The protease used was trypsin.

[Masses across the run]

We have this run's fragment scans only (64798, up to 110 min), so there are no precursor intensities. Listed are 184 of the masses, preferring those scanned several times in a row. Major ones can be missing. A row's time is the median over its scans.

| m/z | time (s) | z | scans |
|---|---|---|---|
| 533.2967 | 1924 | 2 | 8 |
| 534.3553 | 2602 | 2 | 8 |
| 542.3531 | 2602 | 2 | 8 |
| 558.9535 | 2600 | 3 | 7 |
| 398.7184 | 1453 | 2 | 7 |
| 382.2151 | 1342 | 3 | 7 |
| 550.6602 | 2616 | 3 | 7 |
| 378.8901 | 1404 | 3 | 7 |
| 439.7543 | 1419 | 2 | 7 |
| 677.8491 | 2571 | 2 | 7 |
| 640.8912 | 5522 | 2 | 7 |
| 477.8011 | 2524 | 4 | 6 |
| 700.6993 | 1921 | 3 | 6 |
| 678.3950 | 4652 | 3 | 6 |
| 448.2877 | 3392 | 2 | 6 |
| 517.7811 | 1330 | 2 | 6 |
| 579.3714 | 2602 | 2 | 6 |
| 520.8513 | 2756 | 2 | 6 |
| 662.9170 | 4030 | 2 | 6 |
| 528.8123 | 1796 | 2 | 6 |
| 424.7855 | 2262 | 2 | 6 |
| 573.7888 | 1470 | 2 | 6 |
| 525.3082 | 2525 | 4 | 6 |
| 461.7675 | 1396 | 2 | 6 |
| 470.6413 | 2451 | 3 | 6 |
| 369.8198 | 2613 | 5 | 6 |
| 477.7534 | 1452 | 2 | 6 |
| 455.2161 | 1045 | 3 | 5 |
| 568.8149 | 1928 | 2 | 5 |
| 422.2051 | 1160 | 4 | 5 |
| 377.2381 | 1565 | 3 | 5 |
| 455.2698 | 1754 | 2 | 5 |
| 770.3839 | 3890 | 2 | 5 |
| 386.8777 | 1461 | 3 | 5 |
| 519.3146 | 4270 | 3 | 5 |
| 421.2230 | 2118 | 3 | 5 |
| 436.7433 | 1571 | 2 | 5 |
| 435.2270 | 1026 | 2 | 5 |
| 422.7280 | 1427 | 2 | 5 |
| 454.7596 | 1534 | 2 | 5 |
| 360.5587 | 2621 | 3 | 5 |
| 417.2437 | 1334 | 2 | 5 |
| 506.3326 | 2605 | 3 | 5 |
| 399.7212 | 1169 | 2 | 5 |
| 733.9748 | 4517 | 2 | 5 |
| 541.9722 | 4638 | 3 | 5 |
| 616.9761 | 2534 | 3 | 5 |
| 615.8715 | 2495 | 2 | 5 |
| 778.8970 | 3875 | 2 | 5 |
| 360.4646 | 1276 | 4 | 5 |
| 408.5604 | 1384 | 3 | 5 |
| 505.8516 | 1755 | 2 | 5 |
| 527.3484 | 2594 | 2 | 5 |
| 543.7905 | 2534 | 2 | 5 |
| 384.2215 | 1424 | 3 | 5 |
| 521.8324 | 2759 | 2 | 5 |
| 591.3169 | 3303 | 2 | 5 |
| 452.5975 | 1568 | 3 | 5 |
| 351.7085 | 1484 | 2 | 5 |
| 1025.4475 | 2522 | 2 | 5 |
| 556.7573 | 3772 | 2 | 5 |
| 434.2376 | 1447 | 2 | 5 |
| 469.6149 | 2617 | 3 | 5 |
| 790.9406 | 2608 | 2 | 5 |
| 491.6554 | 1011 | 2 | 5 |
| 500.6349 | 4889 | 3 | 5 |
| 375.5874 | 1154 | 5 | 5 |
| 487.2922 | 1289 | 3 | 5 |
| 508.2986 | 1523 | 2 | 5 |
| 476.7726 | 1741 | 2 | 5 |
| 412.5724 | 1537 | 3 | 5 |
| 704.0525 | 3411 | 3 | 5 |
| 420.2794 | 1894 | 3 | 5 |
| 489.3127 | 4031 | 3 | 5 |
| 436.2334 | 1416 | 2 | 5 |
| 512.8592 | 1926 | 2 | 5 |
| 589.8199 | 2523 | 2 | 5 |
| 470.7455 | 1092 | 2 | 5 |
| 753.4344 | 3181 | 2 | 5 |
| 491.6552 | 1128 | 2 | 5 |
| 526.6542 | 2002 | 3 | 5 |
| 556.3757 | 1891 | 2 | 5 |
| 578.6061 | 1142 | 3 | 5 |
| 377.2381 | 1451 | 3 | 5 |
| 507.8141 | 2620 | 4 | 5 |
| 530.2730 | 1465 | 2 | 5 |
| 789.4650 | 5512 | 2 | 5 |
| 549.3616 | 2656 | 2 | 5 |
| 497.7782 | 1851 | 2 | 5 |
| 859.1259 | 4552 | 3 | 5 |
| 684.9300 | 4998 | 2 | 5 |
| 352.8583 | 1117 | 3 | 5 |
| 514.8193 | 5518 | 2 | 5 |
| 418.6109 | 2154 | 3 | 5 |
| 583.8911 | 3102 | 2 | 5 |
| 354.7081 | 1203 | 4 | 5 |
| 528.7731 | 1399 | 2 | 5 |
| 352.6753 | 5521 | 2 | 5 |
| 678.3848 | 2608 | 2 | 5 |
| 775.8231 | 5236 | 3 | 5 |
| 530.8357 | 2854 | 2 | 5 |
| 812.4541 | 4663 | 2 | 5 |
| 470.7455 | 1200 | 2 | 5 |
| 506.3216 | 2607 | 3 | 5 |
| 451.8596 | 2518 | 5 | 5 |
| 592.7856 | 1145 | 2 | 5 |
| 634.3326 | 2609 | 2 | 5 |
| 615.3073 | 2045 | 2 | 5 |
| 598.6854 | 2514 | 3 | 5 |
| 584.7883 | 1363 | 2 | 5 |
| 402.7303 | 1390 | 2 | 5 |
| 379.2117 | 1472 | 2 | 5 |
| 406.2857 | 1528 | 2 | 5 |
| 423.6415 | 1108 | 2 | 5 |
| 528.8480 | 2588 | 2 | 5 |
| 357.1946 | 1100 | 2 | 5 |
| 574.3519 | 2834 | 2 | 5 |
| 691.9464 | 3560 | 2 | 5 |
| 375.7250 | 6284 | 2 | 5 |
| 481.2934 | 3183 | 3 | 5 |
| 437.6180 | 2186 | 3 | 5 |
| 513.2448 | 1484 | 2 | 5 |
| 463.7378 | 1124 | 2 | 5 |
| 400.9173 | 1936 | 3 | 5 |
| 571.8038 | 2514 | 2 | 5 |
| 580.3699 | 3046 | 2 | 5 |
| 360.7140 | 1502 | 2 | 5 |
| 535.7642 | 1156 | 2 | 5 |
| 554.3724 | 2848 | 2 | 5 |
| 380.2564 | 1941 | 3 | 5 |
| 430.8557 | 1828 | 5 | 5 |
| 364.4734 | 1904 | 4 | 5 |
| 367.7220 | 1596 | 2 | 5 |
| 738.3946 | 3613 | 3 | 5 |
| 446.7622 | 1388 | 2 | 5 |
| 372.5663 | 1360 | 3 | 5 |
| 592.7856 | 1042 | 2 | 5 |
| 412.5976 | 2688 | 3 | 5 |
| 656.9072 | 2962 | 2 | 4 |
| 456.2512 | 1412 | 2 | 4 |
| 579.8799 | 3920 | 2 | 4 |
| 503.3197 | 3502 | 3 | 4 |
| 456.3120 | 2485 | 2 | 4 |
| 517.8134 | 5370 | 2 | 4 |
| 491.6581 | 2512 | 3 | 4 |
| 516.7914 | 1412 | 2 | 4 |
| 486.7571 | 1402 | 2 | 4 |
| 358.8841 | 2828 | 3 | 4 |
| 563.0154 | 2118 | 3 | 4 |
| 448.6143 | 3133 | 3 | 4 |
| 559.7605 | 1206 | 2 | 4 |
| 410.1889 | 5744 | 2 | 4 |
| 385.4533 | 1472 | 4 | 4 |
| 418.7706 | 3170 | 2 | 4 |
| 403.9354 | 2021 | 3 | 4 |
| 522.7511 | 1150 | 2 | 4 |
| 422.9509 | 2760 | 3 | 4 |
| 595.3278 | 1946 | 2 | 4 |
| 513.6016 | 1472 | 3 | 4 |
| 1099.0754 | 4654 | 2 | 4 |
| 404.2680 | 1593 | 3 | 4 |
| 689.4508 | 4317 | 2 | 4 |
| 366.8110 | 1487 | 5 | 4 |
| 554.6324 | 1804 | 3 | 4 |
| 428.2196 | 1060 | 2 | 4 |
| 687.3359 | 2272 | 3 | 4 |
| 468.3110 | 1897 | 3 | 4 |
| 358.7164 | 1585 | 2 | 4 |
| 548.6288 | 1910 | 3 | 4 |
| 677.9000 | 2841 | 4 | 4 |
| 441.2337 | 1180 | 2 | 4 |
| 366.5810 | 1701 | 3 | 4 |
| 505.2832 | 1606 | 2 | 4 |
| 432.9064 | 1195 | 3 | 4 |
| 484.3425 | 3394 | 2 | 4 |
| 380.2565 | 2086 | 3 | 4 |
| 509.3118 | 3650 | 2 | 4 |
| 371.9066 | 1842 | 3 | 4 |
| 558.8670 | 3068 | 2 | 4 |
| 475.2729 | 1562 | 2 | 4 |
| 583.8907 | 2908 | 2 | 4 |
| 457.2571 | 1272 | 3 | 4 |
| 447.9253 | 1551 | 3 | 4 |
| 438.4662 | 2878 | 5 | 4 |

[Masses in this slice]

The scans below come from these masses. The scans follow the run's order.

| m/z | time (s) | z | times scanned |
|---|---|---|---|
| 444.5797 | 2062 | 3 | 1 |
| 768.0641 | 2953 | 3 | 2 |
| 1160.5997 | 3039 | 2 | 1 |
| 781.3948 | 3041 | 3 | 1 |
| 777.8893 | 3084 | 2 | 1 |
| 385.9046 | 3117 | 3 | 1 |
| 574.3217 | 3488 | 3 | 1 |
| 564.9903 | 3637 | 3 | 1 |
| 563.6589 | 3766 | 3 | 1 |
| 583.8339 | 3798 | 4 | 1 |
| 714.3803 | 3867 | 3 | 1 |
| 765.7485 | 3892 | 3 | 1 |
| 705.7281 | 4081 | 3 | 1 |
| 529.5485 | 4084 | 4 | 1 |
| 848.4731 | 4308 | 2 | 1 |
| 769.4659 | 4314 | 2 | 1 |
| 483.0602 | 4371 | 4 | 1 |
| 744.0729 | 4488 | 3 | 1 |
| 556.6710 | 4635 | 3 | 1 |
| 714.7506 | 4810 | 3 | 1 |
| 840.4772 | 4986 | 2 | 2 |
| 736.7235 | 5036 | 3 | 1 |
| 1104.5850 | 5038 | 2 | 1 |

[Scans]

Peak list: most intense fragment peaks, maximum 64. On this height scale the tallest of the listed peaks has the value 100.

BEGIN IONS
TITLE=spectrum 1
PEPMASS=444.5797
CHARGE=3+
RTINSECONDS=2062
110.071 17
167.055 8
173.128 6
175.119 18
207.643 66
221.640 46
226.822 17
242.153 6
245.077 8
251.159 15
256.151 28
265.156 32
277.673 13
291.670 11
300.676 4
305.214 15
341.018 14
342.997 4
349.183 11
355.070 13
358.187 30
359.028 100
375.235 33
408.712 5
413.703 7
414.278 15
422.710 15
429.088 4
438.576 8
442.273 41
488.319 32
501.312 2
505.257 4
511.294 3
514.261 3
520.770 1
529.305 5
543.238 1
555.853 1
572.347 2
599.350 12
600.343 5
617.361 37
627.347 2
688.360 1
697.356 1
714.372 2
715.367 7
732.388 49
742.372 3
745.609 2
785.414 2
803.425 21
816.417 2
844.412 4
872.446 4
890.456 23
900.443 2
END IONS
Annotation: 110.071 = imm(H); 175.119 = y1; 221.640 = b1++; 245.077 = internal DE; 256.151 = b2-H2O++; 265.156 = b2++; 291.670 = b3-H2O++; 300.676 = b3++; 305.214 = intact tag; 349.183 = b4-H2O++; 358.187 = b4++; 375.235 = y3; 413.703 = b5-H2O++; 414.278 = a1; 422.710 = b5++; 438.576 = precursor-H2O+++; 442.273 = b1; 488.319 = y4; 501.312 = a2; 511.294 = b2-H2O; 520.770 = b7-H2O++; 529.305 = b2; 572.347 = a3; 599.350 = y5-H2O; 600.343 = b3; 617.361 = y5; 697.356 = b4-H2O; 714.372 = y6-H2O; 715.367 = b4; 732.388 = y6; 785.414 = y7-H2O; 803.425 = y7; 816.417 = a5; 844.412 = b5; 872.446 = y8-H2O; 890.456 = y8
Best candidate: [TMTpro]-HSADEITVR
Conf.: almost certain

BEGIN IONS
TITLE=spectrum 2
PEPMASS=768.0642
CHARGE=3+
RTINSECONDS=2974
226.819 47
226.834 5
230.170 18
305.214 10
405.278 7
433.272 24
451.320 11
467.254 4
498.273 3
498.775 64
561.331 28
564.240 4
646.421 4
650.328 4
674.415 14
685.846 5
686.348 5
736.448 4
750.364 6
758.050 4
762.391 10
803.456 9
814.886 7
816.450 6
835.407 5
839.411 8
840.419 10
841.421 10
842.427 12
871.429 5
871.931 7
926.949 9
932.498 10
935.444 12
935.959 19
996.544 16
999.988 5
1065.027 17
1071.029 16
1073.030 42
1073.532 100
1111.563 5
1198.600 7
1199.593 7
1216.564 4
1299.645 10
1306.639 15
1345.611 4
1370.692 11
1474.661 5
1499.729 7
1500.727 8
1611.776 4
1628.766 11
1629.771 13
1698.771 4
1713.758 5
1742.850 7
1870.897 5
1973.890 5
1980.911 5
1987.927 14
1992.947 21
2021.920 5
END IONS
Annotation: 305.214 = intact tag; 405.278 = a1; 433.272 = b1; 451.320 = y1; 498.775 = y5++; 561.331 = b2; 646.421 = a3; 650.328 = y8++; 674.415 = b3; 685.846 = y9++; 686.348 = y9++ M+1; 750.364 = y10++; 762.391 = precursor-NH3+++; 803.456 = b4; 814.886 = y11++; 816.450 = y4-NH3; 871.429 = y12++; 871.931 = y12++ M+1; 926.949 = y13-NH3++; 932.498 = b5; 996.544 = y5; 1111.563 = y6; 1198.600 = y7; 1199.593 = y7 M+1; 1299.645 = y8; 1306.639 = b9; 1370.692 = y9; 1499.729 = y10; 1500.727 = y10 M+1; 1628.766 = y11; 1629.771 = y11 M+1
Best candidate: [TMTpro]-QQIEEATSDYD[Dehydrated]REK[TMTpro]
Conf.: more likely than not
Not ruled out: [TMTpro]-QQIEEATSDYDRE[Dehydrated]K[TMTpro] (less likely)
The doubt is over which residue is modified.

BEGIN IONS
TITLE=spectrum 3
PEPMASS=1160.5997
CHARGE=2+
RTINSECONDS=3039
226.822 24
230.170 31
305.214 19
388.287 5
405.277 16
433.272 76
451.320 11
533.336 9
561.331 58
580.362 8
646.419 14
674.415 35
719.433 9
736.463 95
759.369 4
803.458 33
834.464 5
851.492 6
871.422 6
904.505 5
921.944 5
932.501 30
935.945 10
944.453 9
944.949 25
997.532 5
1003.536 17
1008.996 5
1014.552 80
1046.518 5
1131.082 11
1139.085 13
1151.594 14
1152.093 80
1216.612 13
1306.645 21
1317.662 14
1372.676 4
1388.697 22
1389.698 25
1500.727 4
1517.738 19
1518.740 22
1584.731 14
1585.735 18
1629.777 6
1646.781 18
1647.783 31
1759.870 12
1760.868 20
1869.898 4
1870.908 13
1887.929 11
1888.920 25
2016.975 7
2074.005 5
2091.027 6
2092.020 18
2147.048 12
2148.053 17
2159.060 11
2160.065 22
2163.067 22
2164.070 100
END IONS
Annotation: 305.214 = intact tag; 405.277 = a1; 433.272 = b1; 451.320 = y1; 533.336 = a2; 561.331 = b2; 580.362 = y2; 646.419 = a3; 674.415 = b3; 719.433 = y3-NH3; 736.463 = y3; 759.369 = y10++; 803.458 = b4; 834.464 = y4-NH3; 851.492 = y4; 904.505 = a5; 932.501 = b5; 935.945 = y13-NH3++; 997.532 = y5-NH3; 1003.536 = b6; 1014.552 = y5; 1151.594 = precursor-H2O++; 1152.093 = precursor-NH3++; 1216.612 = y7; 1306.645 = b9; 1317.662 = y8; 1388.697 = y9; 1389.698 = y9 M+1; 1517.738 = y10; 1518.740 = y10 M+1; 1584.731 = b11; 1585.735 = b11 M+1; 1646.781 = y11; 1647.783 = y11 M+1; 1759.870 = y12; 1760.868 = y12 M+1; 1870.908 = y13-NH3; 1887.929 = y13
Best candidate: [TMTpro]-QQIEEATSDYDREK[TMTpro]
Conf.: almost certain

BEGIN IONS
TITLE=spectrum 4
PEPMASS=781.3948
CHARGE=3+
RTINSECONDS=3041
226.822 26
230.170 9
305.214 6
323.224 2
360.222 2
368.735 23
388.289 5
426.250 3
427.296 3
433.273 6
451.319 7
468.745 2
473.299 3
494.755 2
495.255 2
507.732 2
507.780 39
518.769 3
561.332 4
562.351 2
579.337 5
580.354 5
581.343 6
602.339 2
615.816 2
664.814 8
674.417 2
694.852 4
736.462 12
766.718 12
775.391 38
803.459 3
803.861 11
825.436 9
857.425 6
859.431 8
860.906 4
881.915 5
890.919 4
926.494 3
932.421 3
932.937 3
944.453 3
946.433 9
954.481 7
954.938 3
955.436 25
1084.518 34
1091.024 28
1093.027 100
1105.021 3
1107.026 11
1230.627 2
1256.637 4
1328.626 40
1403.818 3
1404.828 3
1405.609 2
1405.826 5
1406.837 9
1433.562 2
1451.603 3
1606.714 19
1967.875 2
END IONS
Compared with scan 3, this peptide measures about 21.98 Da heavier. Recurring here: scan 3's b1, b2, b3, y1 and y3. Moved by the same mass: scan 3's b4 to 825.436, b5 to 954.481, b9 to 1328.626, b11 to 1606.714.
Annotation: 305.214 = intact tag; 360.222 = y3-NH3++; 368.735 = y3++; 426.250 = y4++; 433.273 = b1; 451.319 = y1; 507.780 = y5++; 561.332 = b2; 562.351 = y2-H2O; 674.417 = b3; 694.852 = y9++; 736.462 = y3; 775.391 = precursor-H2O+++; 825.436 = b4; 881.915 = b12++; 946.433 = b13++; 954.481 = b5; 1328.626 = b9; 1606.714 = b11
Best candidate: [TMTpro]-QQIEEATSDYDREK[TMTpro] with a sodium ion in place of a proton (+21.982 Da) (unlocalised)
Conf.: highly likely

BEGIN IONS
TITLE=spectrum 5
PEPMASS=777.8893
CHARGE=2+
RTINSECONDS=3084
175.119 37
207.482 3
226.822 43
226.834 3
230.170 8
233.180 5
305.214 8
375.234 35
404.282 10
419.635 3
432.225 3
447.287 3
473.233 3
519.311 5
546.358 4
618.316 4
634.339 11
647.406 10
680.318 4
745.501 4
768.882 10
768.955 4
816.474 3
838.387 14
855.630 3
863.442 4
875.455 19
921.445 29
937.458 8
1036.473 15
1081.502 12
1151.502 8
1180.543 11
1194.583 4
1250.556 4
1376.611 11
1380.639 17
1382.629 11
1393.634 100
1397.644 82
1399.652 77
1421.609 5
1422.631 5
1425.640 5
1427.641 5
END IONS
Annotation: 175.119 = y1; 305.214 = intact tag; 375.234 = y3; 404.282 = b1; 473.233 = y4-NH3; 519.311 = b2; 634.339 = b3; 768.882 = precursor-H2O++; 863.442 = b5; 921.445 = y8; 1036.473 = y9; 1151.502 = y10; 1180.543 = b8
Best candidate: [TMTpro]-VDDTQAMDLSR
Conf.: almost certain

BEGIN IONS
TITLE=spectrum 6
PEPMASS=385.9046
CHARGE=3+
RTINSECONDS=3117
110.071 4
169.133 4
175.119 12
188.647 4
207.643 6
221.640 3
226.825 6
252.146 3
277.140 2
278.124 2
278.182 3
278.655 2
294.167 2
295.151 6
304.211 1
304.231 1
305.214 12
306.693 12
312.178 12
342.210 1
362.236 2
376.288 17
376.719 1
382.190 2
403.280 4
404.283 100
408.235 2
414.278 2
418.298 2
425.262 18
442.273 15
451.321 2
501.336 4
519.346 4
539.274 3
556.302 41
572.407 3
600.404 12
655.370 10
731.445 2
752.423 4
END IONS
Annotation: 110.071 = imm(H); 175.119 = y1; 278.655 = y4++; 294.167 = y2-H2O; 295.151 = y2-NH3; 305.214 = intact tag; 312.178 = y2; 376.288 = a1; 376.719 = y6++; 382.190 = internal MIH; 404.283 = b1; 408.235 = y3-NH3; 425.262 = y3; 501.336 = b2; 539.274 = y4-NH3; 556.302 = y4; 572.407 = a3; 600.404 = b3; 655.370 = y5; 731.445 = b4; 752.423 = y6
Best candidate: [TMTpro]-VPVMIHR
Conf.: almost certain

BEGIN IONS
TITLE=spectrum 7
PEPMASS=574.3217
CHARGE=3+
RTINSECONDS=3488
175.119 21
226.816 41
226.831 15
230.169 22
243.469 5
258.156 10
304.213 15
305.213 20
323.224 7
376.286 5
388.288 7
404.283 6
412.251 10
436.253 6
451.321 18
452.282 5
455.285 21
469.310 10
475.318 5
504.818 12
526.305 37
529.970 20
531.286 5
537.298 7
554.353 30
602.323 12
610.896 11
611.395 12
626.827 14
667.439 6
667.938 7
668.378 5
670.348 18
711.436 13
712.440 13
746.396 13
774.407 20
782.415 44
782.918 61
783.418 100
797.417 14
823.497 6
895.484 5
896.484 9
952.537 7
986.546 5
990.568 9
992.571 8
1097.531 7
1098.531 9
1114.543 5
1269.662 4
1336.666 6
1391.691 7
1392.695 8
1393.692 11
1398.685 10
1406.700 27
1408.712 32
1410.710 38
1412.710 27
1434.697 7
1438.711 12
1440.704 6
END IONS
Annotation: 175.119 = y1; 304.213 = y2++; 305.213 = intact tag; 412.251 = y4++; 452.282 = b1; 526.305 = y6++; 626.827 = y7-NH3++; 670.348 = b2; 823.497 = y4; 952.537 = y5; 1114.543 = b6; 1269.662 = y7
Best candidate: [TMTpro]-FW[Dioxidation]VESEK[TMTpro]R
Conf.: about even

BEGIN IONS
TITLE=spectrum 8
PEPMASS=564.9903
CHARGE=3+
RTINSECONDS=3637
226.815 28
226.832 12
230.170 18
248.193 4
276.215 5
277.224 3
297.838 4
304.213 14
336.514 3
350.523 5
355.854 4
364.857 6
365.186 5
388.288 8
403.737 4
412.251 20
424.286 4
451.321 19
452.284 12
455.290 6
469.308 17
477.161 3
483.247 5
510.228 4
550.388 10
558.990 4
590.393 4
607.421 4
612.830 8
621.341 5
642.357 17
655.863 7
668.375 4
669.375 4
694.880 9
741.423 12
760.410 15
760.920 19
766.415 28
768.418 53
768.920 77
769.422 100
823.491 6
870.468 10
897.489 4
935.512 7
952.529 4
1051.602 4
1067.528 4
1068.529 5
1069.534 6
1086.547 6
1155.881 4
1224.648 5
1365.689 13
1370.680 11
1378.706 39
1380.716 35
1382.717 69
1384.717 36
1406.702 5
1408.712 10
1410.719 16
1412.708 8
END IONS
Annotation: 304.213 = y2++; 403.737 = y4-NH3++; 412.251 = y4++; 424.286 = a1; 452.284 = b1; 558.990 = precursor-H2O+++; 590.393 = y2-NH3; 607.421 = y2; 612.830 = y7-NH3++; 621.341 = y7++; 642.357 = b2; 741.423 = b3; 823.491 = y4; 870.468 = b4; 935.512 = y5-NH3; 952.529 = y5; 1051.602 = y6; 1068.529 = b6-H2O; 1069.534 = b6-H2O M+1; 1086.547 = b6; 1224.648 = y7-NH3
Best candidate: [TMTpro]-FW[Trp->Kynurenin]VESEK[TMTpro]R
Conf.: highly likely

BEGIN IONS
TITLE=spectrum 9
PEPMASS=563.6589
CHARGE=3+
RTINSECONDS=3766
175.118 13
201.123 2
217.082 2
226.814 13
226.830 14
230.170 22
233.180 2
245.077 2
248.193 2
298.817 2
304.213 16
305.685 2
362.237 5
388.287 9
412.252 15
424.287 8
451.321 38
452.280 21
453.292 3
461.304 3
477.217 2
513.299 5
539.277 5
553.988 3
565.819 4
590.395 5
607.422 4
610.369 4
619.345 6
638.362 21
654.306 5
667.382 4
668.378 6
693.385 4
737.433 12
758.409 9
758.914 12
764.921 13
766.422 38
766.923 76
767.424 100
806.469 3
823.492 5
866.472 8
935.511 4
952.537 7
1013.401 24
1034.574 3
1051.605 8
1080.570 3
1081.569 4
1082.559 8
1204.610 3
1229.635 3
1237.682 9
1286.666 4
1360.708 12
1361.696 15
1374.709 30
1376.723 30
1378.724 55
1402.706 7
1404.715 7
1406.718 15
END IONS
Against scan 8, the neutral mass is about 3.99 Da lighter. Shared peaks include that scan's b1, y2, y2++, y4, y4++, y5 and y6. Shifted by that mass, divided by the ion's charge: that scan's b2 to 638.362, b3 to 737.433, b4 to 866.472, y7++ to 619.345.
Annotation: 175.118 = y1; 304.213 = y2++; 412.252 = y4++; 424.287 = a1; 452.280 = b1; 590.395 = y2-NH3; 607.422 = y2; 610.369 = a2; 619.345 = y7++; 638.362 = b2; 737.433 = b3; 806.469 = y4-NH3; 823.492 = y4; 866.472 = b4; 952.537 = y5; 1034.574 = y6-NH3; 1051.605 = y6; 1237.682 = y7
Best candidate: [TMTpro]-FWVESEK[TMTpro]R
Conf.: almost certain

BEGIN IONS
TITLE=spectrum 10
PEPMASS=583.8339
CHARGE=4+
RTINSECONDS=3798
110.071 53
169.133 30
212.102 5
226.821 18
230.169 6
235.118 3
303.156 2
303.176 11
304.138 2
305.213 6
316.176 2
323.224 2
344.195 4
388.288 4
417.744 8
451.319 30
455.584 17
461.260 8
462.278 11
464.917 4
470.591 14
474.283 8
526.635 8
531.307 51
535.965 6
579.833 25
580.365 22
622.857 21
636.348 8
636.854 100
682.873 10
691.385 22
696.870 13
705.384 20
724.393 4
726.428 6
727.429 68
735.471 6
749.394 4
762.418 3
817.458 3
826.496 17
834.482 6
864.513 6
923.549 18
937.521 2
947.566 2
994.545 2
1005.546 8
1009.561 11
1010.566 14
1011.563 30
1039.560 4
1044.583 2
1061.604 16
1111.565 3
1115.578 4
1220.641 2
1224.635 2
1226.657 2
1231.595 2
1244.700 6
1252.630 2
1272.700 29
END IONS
Annotation: 110.071 = imm(H); 212.102 = internal NP; 235.118 = internal HP; 305.213 = intact tag; 344.195 = internal PVF; 417.744 = b4++; 451.319 = y1; 462.278 = y5++; 470.591 = b9+++; 474.283 = b5++; 531.307 = b6++; 535.965 = b11+++; 579.833 = b7++; 580.365 = y2; 636.854 = b8++; 696.870 = b9-NH3++; 705.384 = b9++; 727.429 = y3; 817.458 = b4-NH3; 826.496 = y4; 834.482 = b4; 923.549 = y5; 947.566 = b5; 1044.583 = b6-NH3; 1061.604 = b6; 1244.700 = a8; 1272.700 = b8
Best candidate: [TMTpro]-RIMEINPNHPVFEK[TMTpro]
Conf.: almost certain

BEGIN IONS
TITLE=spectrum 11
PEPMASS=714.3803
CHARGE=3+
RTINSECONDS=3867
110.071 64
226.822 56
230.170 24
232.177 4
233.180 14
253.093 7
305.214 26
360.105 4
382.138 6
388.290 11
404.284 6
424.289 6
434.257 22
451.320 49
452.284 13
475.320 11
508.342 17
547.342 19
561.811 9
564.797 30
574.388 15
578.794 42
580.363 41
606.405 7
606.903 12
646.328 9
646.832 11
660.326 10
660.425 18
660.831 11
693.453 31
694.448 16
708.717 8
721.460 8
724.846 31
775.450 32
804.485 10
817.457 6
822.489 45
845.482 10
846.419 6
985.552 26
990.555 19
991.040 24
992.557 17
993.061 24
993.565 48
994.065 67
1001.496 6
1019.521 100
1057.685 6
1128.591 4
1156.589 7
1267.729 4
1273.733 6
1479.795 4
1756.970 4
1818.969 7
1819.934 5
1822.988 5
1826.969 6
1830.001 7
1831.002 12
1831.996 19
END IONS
Annotation: 110.071 = imm(H); 253.093 = internal DH; 305.214 = intact tag; 360.105 = internal DED; 382.138 = internal EDH; 434.257 = b1; 451.320 = y1; 547.342 = b2; 561.811 = y6++; 578.794 = b7++; 580.363 = y2; 660.326 = b8++; 660.425 = b3; 660.831 = b8++ M+1; 693.453 = y3; 724.846 = b9++; 775.450 = b4; 804.485 = y4-H2O; 822.489 = y4; 985.552 = y5; 1019.521 = b6; 1128.591 = a7; 1156.589 = b7
Best candidate: [TMTpro]-EILDEDHYELEK[TMTpro]
Conf.: almost certain

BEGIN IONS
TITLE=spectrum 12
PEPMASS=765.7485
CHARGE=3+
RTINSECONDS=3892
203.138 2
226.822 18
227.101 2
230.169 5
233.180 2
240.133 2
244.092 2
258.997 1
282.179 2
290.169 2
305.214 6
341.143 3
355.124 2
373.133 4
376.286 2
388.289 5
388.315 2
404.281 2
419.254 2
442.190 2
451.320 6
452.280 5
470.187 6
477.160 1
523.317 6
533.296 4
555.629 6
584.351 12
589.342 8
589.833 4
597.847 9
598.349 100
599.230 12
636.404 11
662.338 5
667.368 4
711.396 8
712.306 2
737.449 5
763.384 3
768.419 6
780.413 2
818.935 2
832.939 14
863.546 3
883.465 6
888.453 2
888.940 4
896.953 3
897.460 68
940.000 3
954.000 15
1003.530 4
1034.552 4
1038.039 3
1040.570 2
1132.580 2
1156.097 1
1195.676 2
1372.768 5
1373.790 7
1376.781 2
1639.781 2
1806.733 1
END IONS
Annotation: 203.138 = y2; 227.101 = internal PE; 244.092 = internal NE; 290.169 = y3; 305.214 = intact tag; 341.143 = internal PEN; 355.124 = internal ENE-H2O; 373.133 = internal ENE; 419.254 = b1; 470.187 = internal PENE; 533.296 = b2; 589.342 = b5-H2O++; 589.833 = b5-NH3++; 598.349 = b5++; 599.230 = internal PENEE; 662.338 = b3; 711.396 = b7++; 712.306 = internal PENEEI; 763.384 = b4; 768.419 = b8++; 832.939 = b9++; 888.453 = b10-H2O++; 888.940 = b10-NH3++; 897.460 = b10++; 954.000 = b11++; 1003.530 = b12++; 1038.039 = b13-H2O++; 1195.676 = b5
Best candidate: [TMTpro]-NNETK[TMTpro]PENEEIVSAI
Conf.: almost certain

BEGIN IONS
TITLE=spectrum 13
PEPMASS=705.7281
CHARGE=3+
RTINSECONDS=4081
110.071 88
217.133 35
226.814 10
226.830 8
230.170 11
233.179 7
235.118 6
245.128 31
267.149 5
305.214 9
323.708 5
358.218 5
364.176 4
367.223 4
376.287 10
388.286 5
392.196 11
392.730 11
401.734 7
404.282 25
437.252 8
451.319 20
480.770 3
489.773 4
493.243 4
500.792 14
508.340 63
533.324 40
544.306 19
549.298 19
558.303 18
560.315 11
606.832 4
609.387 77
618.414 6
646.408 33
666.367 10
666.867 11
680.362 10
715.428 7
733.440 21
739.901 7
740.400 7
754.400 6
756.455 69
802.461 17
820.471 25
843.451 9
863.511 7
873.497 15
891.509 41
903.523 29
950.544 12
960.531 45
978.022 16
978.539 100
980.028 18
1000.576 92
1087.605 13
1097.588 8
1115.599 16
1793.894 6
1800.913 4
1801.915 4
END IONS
Annotation: 110.071 = imm(H); 217.133 = internal PF-CO; 235.118 = internal HP; 245.128 = internal PF; 305.214 = intact tag; 376.287 = a1; 392.196 = internal PFF; 404.282 = b1; 451.319 = y1; 493.243 = internal PFFT; 500.792 = y6++; 508.340 = y2; 533.324 = b2; 549.298 = b8-H2O++; 558.303 = b8++; 560.315 = y7-H2O++; 606.832 = b9++; 609.387 = y3; 618.414 = a3; 646.408 = b3; 680.362 = b10++; 715.428 = b4-H2O; 733.440 = b4; 756.455 = y4; 802.461 = b5-H2O; 820.471 = b5; 863.511 = a6; 873.497 = b6-H2O; 891.509 = b6; 903.523 = y5; 950.544 = a7; 960.531 = b7-H2O; 978.539 = b7; 1000.576 = y6; 1087.605 = a8; 1097.588 = b8-H2O; 1115.599 = b8
Best candidate: [TMTpro]-VEISSASHPFFTGK[TMTpro]
Conf.: almost certain

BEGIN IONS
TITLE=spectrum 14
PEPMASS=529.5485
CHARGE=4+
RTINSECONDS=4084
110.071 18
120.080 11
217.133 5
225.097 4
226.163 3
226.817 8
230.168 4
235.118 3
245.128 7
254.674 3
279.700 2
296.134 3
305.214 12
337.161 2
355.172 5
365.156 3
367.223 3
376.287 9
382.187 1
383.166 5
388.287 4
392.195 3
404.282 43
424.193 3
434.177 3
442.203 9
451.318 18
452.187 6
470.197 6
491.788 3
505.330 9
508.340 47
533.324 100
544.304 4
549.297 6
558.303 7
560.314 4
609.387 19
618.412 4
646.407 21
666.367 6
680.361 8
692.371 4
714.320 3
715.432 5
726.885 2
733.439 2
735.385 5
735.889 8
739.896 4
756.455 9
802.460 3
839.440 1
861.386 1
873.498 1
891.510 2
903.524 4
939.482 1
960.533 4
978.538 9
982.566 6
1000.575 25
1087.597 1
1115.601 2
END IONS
The same neutral mass as scan 13, in a different charge state and at about the same time. The peaks in common include scan 13's b8++, b10++, y1, y2, y3, y4, y5 and y6.
Annotation: 110.071 = imm(H); 120.080 = imm(F); 217.133 = internal PF-CO; 225.097 = internal SH; 226.163 = y1++; 235.118 = internal HP; 245.128 = internal PF; 254.674 = y2++; 296.134 = internal ASH; 305.214 = intact tag; 376.287 = a1; 382.187 = internal HPF; 383.166 = internal SASH; 392.195 = internal PFF; 404.282 = b1; 451.318 = y1; 491.788 = y6-H2O++; 505.330 = a2; 508.340 = y2; 533.324 = b2; 549.297 = b8-H2O++; 558.303 = b8++; 560.314 = y7-H2O++; 609.387 = y3; 618.412 = a3; 646.407 = b3; 680.361 = b10++; 715.432 = b4-H2O; 733.439 = b4; 735.385 = y11++; 735.889 = y11++ M+1; 756.455 = y4; 802.460 = b5-H2O; 873.498 = b6-H2O; 891.510 = b6; 903.524 = y5; 960.533 = b7-H2O; 978.538 = b7; 982.566 = y6-H2O; 1000.575 = y6; 1087.597 = a8; 1115.601 = b8
Best candidate: [TMTpro]-VEISSASHPFFTGK[TMTpro]
Conf.: almost certain

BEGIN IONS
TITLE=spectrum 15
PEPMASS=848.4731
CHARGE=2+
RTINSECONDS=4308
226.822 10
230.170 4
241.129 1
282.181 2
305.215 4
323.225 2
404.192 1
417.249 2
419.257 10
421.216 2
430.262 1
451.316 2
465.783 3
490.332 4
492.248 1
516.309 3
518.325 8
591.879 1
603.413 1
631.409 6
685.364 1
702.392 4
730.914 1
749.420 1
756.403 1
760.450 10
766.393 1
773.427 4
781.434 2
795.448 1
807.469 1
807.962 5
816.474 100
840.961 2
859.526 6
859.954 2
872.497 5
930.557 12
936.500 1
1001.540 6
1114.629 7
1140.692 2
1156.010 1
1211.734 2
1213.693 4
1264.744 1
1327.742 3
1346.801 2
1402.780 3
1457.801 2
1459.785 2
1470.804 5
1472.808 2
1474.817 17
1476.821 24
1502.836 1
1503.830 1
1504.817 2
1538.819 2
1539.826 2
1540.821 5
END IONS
Annotation: 282.181 = internal APL; 305.215 = intact tag; 419.257 = b1; 421.216 = y3-CH4SO; 490.332 = a2; 518.325 = b2; 603.413 = a3; 631.409 = b3; 702.392 = y6-CH4SO; 760.450 = b4; 766.393 = y6; 773.427 = y7-CH4SO; 816.474 = precursor-CH4SO++; 859.526 = b5; 872.497 = y8-CH4SO; 930.557 = b6; 936.500 = y8; 1001.540 = y9-CH4SO; 1114.629 = y10-CH4SO; 1140.692 = b8; 1211.734 = b9; 1213.693 = y11-CH4SO; 1503.830 = b11-H2O; 1504.817 = b11-NH3
Best candidate: [TMTpro]-NVIEVAPLAYM[Oxidation]R
Conf.: almost certain

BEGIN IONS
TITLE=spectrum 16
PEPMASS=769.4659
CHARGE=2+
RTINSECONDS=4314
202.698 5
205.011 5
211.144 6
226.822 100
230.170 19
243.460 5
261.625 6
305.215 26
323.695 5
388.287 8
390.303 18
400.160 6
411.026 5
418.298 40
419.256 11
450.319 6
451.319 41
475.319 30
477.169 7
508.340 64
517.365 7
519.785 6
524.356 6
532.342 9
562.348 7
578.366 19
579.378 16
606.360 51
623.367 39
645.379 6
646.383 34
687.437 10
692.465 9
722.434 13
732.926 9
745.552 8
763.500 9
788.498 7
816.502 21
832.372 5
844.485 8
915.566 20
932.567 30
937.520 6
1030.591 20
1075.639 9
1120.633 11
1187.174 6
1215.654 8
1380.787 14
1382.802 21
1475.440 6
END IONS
Annotation: 211.144 = internal PI; 305.215 = intact tag; 390.303 = a1; 418.298 = b1; 451.319 = y1; 475.319 = b2; 508.340 = y2; 578.366 = a3; 606.360 = b3; 623.367 = y3; 722.434 = y4; 788.498 = a5; 816.502 = b5; 915.566 = b6; 932.567 = y6; 1030.591 = b7; 1120.633 = y8
Best candidate: [TMTpro]-IGMPIVN[Deamidated]GK[TMTpro]
Conf.: almost certain

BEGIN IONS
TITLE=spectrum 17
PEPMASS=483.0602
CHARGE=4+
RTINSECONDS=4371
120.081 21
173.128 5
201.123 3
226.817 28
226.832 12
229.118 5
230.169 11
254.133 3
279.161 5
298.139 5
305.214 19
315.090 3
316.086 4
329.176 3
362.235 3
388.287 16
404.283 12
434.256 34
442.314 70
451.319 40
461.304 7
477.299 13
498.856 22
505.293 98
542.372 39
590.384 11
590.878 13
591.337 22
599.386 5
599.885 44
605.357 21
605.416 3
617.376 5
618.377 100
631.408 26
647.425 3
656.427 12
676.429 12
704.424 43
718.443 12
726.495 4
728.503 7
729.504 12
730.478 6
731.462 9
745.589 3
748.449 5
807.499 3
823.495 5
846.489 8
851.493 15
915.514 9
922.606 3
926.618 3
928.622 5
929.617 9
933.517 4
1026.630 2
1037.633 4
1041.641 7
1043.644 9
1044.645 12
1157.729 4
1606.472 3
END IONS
Annotation: 173.128 = internal SL-CO; 201.123 = internal SL; 229.118 = internal LD; 305.214 = intact tag; 434.256 = b1; 442.314 = y2++; 451.319 = y1; 477.299 = a2; 498.856 = y3++; 505.293 = b2; 542.372 = y4++; 590.384 = a3; 590.878 = y5-H2O++; 599.885 = y5++; 618.377 = b3; 647.425 = y6-H2O++; 656.427 = y6++; 731.462 = b4; 748.449 = internal DSLK[TMTpro]; 846.489 = b5; 915.514 = b6-H2O; 933.517 = b6
Best candidate: [TMTpro]-EALLDSLK[TMTpro]K[TMTpro]
Conf.: almost certain

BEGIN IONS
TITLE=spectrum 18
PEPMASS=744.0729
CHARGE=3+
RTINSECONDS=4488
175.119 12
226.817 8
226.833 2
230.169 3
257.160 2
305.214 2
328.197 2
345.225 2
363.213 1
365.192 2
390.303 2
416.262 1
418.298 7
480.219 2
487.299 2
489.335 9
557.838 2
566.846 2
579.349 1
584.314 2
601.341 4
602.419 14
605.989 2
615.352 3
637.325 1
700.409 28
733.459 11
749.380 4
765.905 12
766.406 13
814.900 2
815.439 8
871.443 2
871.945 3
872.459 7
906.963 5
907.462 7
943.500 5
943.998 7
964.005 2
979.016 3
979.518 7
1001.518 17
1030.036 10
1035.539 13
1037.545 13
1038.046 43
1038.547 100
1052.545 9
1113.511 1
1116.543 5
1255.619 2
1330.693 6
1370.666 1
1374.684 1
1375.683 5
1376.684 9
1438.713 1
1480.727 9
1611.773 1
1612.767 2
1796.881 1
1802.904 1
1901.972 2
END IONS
Annotation: 175.119 = y1; 257.160 = y2-NH3; 305.214 = intact tag; 328.197 = y3-NH3; 345.225 = y3; 390.303 = a1; 416.262 = y4; 418.298 = b1; 487.299 = y5; 489.335 = b2; 557.838 = b7++; 584.314 = y6-NH3; 601.341 = y6; 602.419 = b3; 615.352 = b8++; 700.409 = y7; 733.459 = b4; 749.380 = y13++; 765.905 = b10++; 766.406 = b10++ M+1; 814.900 = y14++; 815.439 = y8; 871.443 = y15++; 871.945 = y15++ M+1; 872.459 = b12++; 906.963 = y16++; 907.462 = y16++ M+1; 943.500 = b14++; 943.998 = b14++ M+1; 979.016 = b15++; 979.518 = b15++ M+1; 1001.518 = y9; 1116.543 = y10; 1255.619 = y11-NH3; 1480.727 = y13-NH3; 1611.773 = y14-NH3; 1612.767 = y14-NH3 M+1
Best candidate: [TMTpro]-LALMPQRDWDVNAAAVR
Conf.: almost certain

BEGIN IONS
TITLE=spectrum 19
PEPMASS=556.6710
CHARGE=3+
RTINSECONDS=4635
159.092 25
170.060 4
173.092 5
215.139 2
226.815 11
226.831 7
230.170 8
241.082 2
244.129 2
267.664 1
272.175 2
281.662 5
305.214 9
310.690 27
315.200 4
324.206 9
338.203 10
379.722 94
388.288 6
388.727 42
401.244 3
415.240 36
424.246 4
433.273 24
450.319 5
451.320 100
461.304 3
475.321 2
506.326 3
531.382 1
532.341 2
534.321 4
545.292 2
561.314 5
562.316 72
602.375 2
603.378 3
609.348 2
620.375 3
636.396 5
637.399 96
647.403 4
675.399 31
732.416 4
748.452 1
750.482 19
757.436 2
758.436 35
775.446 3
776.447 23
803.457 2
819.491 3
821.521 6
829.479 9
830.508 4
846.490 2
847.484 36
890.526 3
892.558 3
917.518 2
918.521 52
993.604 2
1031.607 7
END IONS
Annotation: 159.092 = imm(W); 173.092 = internal TA; 215.139 = internal IT; 244.129 = internal TAA; 305.214 = intact tag; 310.690 = y2-NH3++; 433.273 = b1; 451.320 = y1; 534.321 = a2; 545.292 = b2-NH3; 562.316 = b2; 620.375 = y2-NH3; 637.399 = y2; 647.403 = a3; 675.399 = b3; 748.452 = a4; 750.482 = y3; 758.436 = b4-H2O; 776.447 = b4; 819.491 = a5; 821.521 = y4; 829.479 = b5-H2O; 847.484 = b5; 890.526 = a6; 892.558 = y5; 918.521 = b6; 993.604 = y6; 1031.607 = b7
Best candidate: [TMTpro]-QEITAALWK[TMTpro]
Conf.: almost certain

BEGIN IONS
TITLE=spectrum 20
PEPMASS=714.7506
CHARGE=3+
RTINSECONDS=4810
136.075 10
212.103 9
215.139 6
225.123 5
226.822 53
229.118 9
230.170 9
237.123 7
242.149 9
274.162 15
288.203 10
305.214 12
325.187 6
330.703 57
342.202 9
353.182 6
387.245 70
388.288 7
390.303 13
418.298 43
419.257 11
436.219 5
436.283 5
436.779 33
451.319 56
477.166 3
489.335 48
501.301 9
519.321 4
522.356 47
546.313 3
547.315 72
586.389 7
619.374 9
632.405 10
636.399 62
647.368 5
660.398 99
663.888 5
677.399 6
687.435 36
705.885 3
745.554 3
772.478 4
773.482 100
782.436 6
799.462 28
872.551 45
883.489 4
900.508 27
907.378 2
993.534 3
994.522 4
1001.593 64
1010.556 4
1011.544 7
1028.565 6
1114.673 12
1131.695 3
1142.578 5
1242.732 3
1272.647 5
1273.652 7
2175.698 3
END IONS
Annotation: 136.075 = imm(Y); 229.118 = internal VE; 242.149 = internal QI; 305.214 = intact tag; 342.202 = internal LVE; 419.257 = b1; 451.319 = y1; 519.321 = a2; 522.356 = y2; 547.315 = b2; 619.374 = y3-NH3; 632.405 = a3; 636.399 = y3; 660.398 = b3; 773.482 = b4; 782.436 = y4-NH3; 799.462 = y4; 872.551 = b5; 883.489 = y5-NH3; 900.508 = y5; 1001.593 = b6; 1010.556 = y6-H2O; 1011.544 = y6-NH3; 1028.565 = y6; 1114.673 = b7; 1242.732 = b8
Best candidate: [TMTpro]-NQILVELQTYNAK[TMTpro]
Conf.: almost certain

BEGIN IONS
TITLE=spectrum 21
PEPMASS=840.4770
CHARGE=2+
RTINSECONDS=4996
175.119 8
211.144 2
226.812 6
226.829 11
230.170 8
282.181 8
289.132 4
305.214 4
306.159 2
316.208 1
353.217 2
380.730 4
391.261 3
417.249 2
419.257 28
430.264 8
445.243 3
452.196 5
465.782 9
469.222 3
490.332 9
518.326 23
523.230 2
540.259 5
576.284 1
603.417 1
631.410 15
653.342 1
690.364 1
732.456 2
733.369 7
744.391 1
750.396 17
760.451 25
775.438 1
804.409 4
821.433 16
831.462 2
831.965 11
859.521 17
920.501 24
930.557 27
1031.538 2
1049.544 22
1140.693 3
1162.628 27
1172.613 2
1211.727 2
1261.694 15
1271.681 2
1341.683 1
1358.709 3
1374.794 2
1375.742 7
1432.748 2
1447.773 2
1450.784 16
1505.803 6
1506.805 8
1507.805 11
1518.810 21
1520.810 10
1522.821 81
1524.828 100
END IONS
Compared with scan 15, the neutral mass is about 15.99 Da lighter. The peaks in common include that scan's b1, b2, b3, b4, b5, b6, b8 and b9. Shifted by that mass: that scan's y6 to 750.396, y8 to 920.501.
Annotation: 175.119 = y1; 211.144 = internal PL; 282.181 = internal APL; 289.132 = y2-NH3; 305.214 = intact tag; 306.159 = y2; 353.217 = internal APLA; 391.261 = a1; 419.257 = b1; 445.243 = internal PLAY; 452.196 = y3-NH3; 469.222 = y3; 490.332 = a2; 518.326 = b2; 523.230 = y4-NH3; 540.259 = y4; 576.284 = internal PLAYM; 603.417 = a3; 631.410 = b3; 653.342 = y5; 732.456 = a4; 733.369 = y6-NH3; 750.396 = y6; 760.451 = b4; 804.409 = y7-NH3; 821.433 = y7; 831.965 = precursor-NH3++; 859.521 = b5; 920.501 = y8; 930.557 = b6; 1031.538 = y9-H2O; 1049.544 = y9; 1140.693 = b8; 1162.628 = y10; 1211.727 = b9; 1261.694 = y11; 1374.794 = b10
Best candidate: [TMTpro]-NVIEVAPLAYMR
Conf.: almost certain

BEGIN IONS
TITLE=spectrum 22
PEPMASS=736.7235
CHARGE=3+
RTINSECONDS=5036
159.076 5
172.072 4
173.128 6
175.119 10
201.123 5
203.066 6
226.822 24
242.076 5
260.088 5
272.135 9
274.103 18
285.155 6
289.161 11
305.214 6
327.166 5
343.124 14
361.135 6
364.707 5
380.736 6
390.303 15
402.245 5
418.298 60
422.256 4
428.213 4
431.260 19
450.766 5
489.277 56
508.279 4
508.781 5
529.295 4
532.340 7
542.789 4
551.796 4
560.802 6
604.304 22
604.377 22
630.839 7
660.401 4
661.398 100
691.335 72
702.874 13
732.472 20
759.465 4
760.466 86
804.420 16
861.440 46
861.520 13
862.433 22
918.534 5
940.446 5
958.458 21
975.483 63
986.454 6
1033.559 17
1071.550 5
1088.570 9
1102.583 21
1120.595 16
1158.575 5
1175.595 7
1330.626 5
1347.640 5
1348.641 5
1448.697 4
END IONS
Annotation: 159.076 = internal TG; 172.072 = internal NG; 173.128 = internal VT-CO; 175.119 = y1; 201.123 = internal VT; 203.066 = internal DS; 242.076 = internal GDS-H2O; 260.088 = internal GDS; 272.135 = y2-NH3; 274.103 = internal TGD; 285.155 = internal LNG; 289.161 = y2; 305.214 = intact tag; 361.135 = internal TGDS; 390.303 = a1; 402.245 = y3; 418.298 = b1; 489.277 = y4; 604.304 = y5; 604.377 = b2; 661.398 = b3; 691.335 = y6; 732.472 = a4; 760.466 = b4; 804.420 = y7; 861.440 = y8; 861.520 = b5; 918.534 = b6; 958.458 = y9-NH3; 975.483 = y9; 1033.559 = b7; 1071.550 = y10-NH3; 1088.570 = y10; 1102.583 = b8-H2O; 1120.595 = b8; 1158.575 = y11-NH3; 1175.595 = y11; 1330.626 = y13-NH3; 1347.640 = y13; 1348.641 = y13 M+1; 1448.697 = y14
Best candidate: [TMTpro]-IWGVTGDSLNGLSDSLNR
Conf.: almost certain

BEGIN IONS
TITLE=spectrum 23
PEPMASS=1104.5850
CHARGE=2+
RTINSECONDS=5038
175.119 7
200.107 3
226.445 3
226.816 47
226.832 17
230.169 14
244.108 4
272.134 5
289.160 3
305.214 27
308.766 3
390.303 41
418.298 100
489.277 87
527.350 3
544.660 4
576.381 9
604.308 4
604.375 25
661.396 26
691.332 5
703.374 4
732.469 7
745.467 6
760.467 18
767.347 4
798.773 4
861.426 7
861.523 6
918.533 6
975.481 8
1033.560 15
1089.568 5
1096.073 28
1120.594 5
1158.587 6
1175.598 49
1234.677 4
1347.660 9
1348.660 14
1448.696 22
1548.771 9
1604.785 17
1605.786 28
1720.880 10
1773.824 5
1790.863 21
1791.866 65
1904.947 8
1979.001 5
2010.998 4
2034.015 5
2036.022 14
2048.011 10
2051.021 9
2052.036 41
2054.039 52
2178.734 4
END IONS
Same neutral mass as scan 22, at another charge and at about the same time. Shared peaks include that scan's y2, y4, y5, y6, y9, y11, y13 and y14.
Annotation: 175.119 = y1; 244.108 = internal WG; 272.134 = y2-NH3; 289.160 = y2; 305.214 = intact tag; 390.303 = a1; 418.298 = b1; 489.277 = y4; 576.381 = a2; 604.308 = y5; 604.375 = b2; 661.396 = b3; 691.332 = y6; 732.469 = a4; 760.467 = b4; 918.533 = b6; 975.481 = y9; 1033.560 = b7; 1096.073 = precursor-NH3++; 1120.594 = b8; 1175.598 = y11; 1347.660 = y13; 1348.660 = y13 M+1; 1448.696 = y14; 1604.785 = y16; 1605.786 = y16 M+1; 1773.824 = y17-NH3; 1790.863 = y17
Best candidate: [TMTpro]-IWGVTGDSLNGLSDSLNR
Conf.: almost certain

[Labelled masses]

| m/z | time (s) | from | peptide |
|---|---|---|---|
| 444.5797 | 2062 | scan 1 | [TMTpro]-HSADEITVR |
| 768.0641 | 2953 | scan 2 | [TMTpro]-QQIEEATSDYD[Dehydrated]REK[TMTpro] (site uncertain) |
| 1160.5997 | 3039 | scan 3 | [TMTpro]-QQIEEATSDYDREK[TMTpro] |
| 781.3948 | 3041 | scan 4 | [TMTpro]-QQIEEATSDYDREK[TMTpro] and a sodium ion in place of a proton (+21.982 Da), position not fixed by the fragments |
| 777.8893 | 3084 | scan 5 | [TMTpro]-VDDTQAMDLSR |
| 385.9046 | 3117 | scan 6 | [TMTpro]-VPVMIHR |
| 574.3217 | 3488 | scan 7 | [TMTpro]-FW[Dioxidation]VESEK[TMTpro]R (only a guess) |
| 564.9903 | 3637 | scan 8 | [TMTpro]-FW[Trp->Kynurenin]VESEK[TMTpro]R |
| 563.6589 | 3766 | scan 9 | [TMTpro]-FWVESEK[TMTpro]R |
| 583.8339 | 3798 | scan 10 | [TMTpro]-RIMEINPNHPVFEK[TMTpro] |
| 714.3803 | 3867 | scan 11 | [TMTpro]-EILDEDHYELEK[TMTpro] |
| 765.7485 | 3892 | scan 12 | [TMTpro]-NNETK[TMTpro]PENEEIVSAI |
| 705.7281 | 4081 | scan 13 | [TMTpro]-VEISSASHPFFTGK[TMTpro] |
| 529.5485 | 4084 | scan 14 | [TMTpro]-VEISSASHPFFTGK[TMTpro] |
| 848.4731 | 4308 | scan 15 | [TMTpro]-NVIEVAPLAYM[Oxidation]R |
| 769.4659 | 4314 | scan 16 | [TMTpro]-IGMPIVN[Deamidated]GK[TMTpro] |
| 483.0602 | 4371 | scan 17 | [TMTpro]-EALLDSLK[TMTpro]K[TMTpro] |
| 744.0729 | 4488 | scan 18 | [TMTpro]-LALMPQRDWDVNAAAVR |
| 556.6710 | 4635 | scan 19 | [TMTpro]-QEITAALWK[TMTpro] |
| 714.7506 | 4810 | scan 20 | [TMTpro]-NQILVELQTYNAK[TMTpro] |
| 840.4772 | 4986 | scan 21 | [TMTpro]-NVIEVAPLAYMR |
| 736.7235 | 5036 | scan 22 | [TMTpro]-IWGVTGDSLNGLSDSLNR |
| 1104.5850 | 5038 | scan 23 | [TMTpro]-IWGVTGDSLNGLSDSLNR |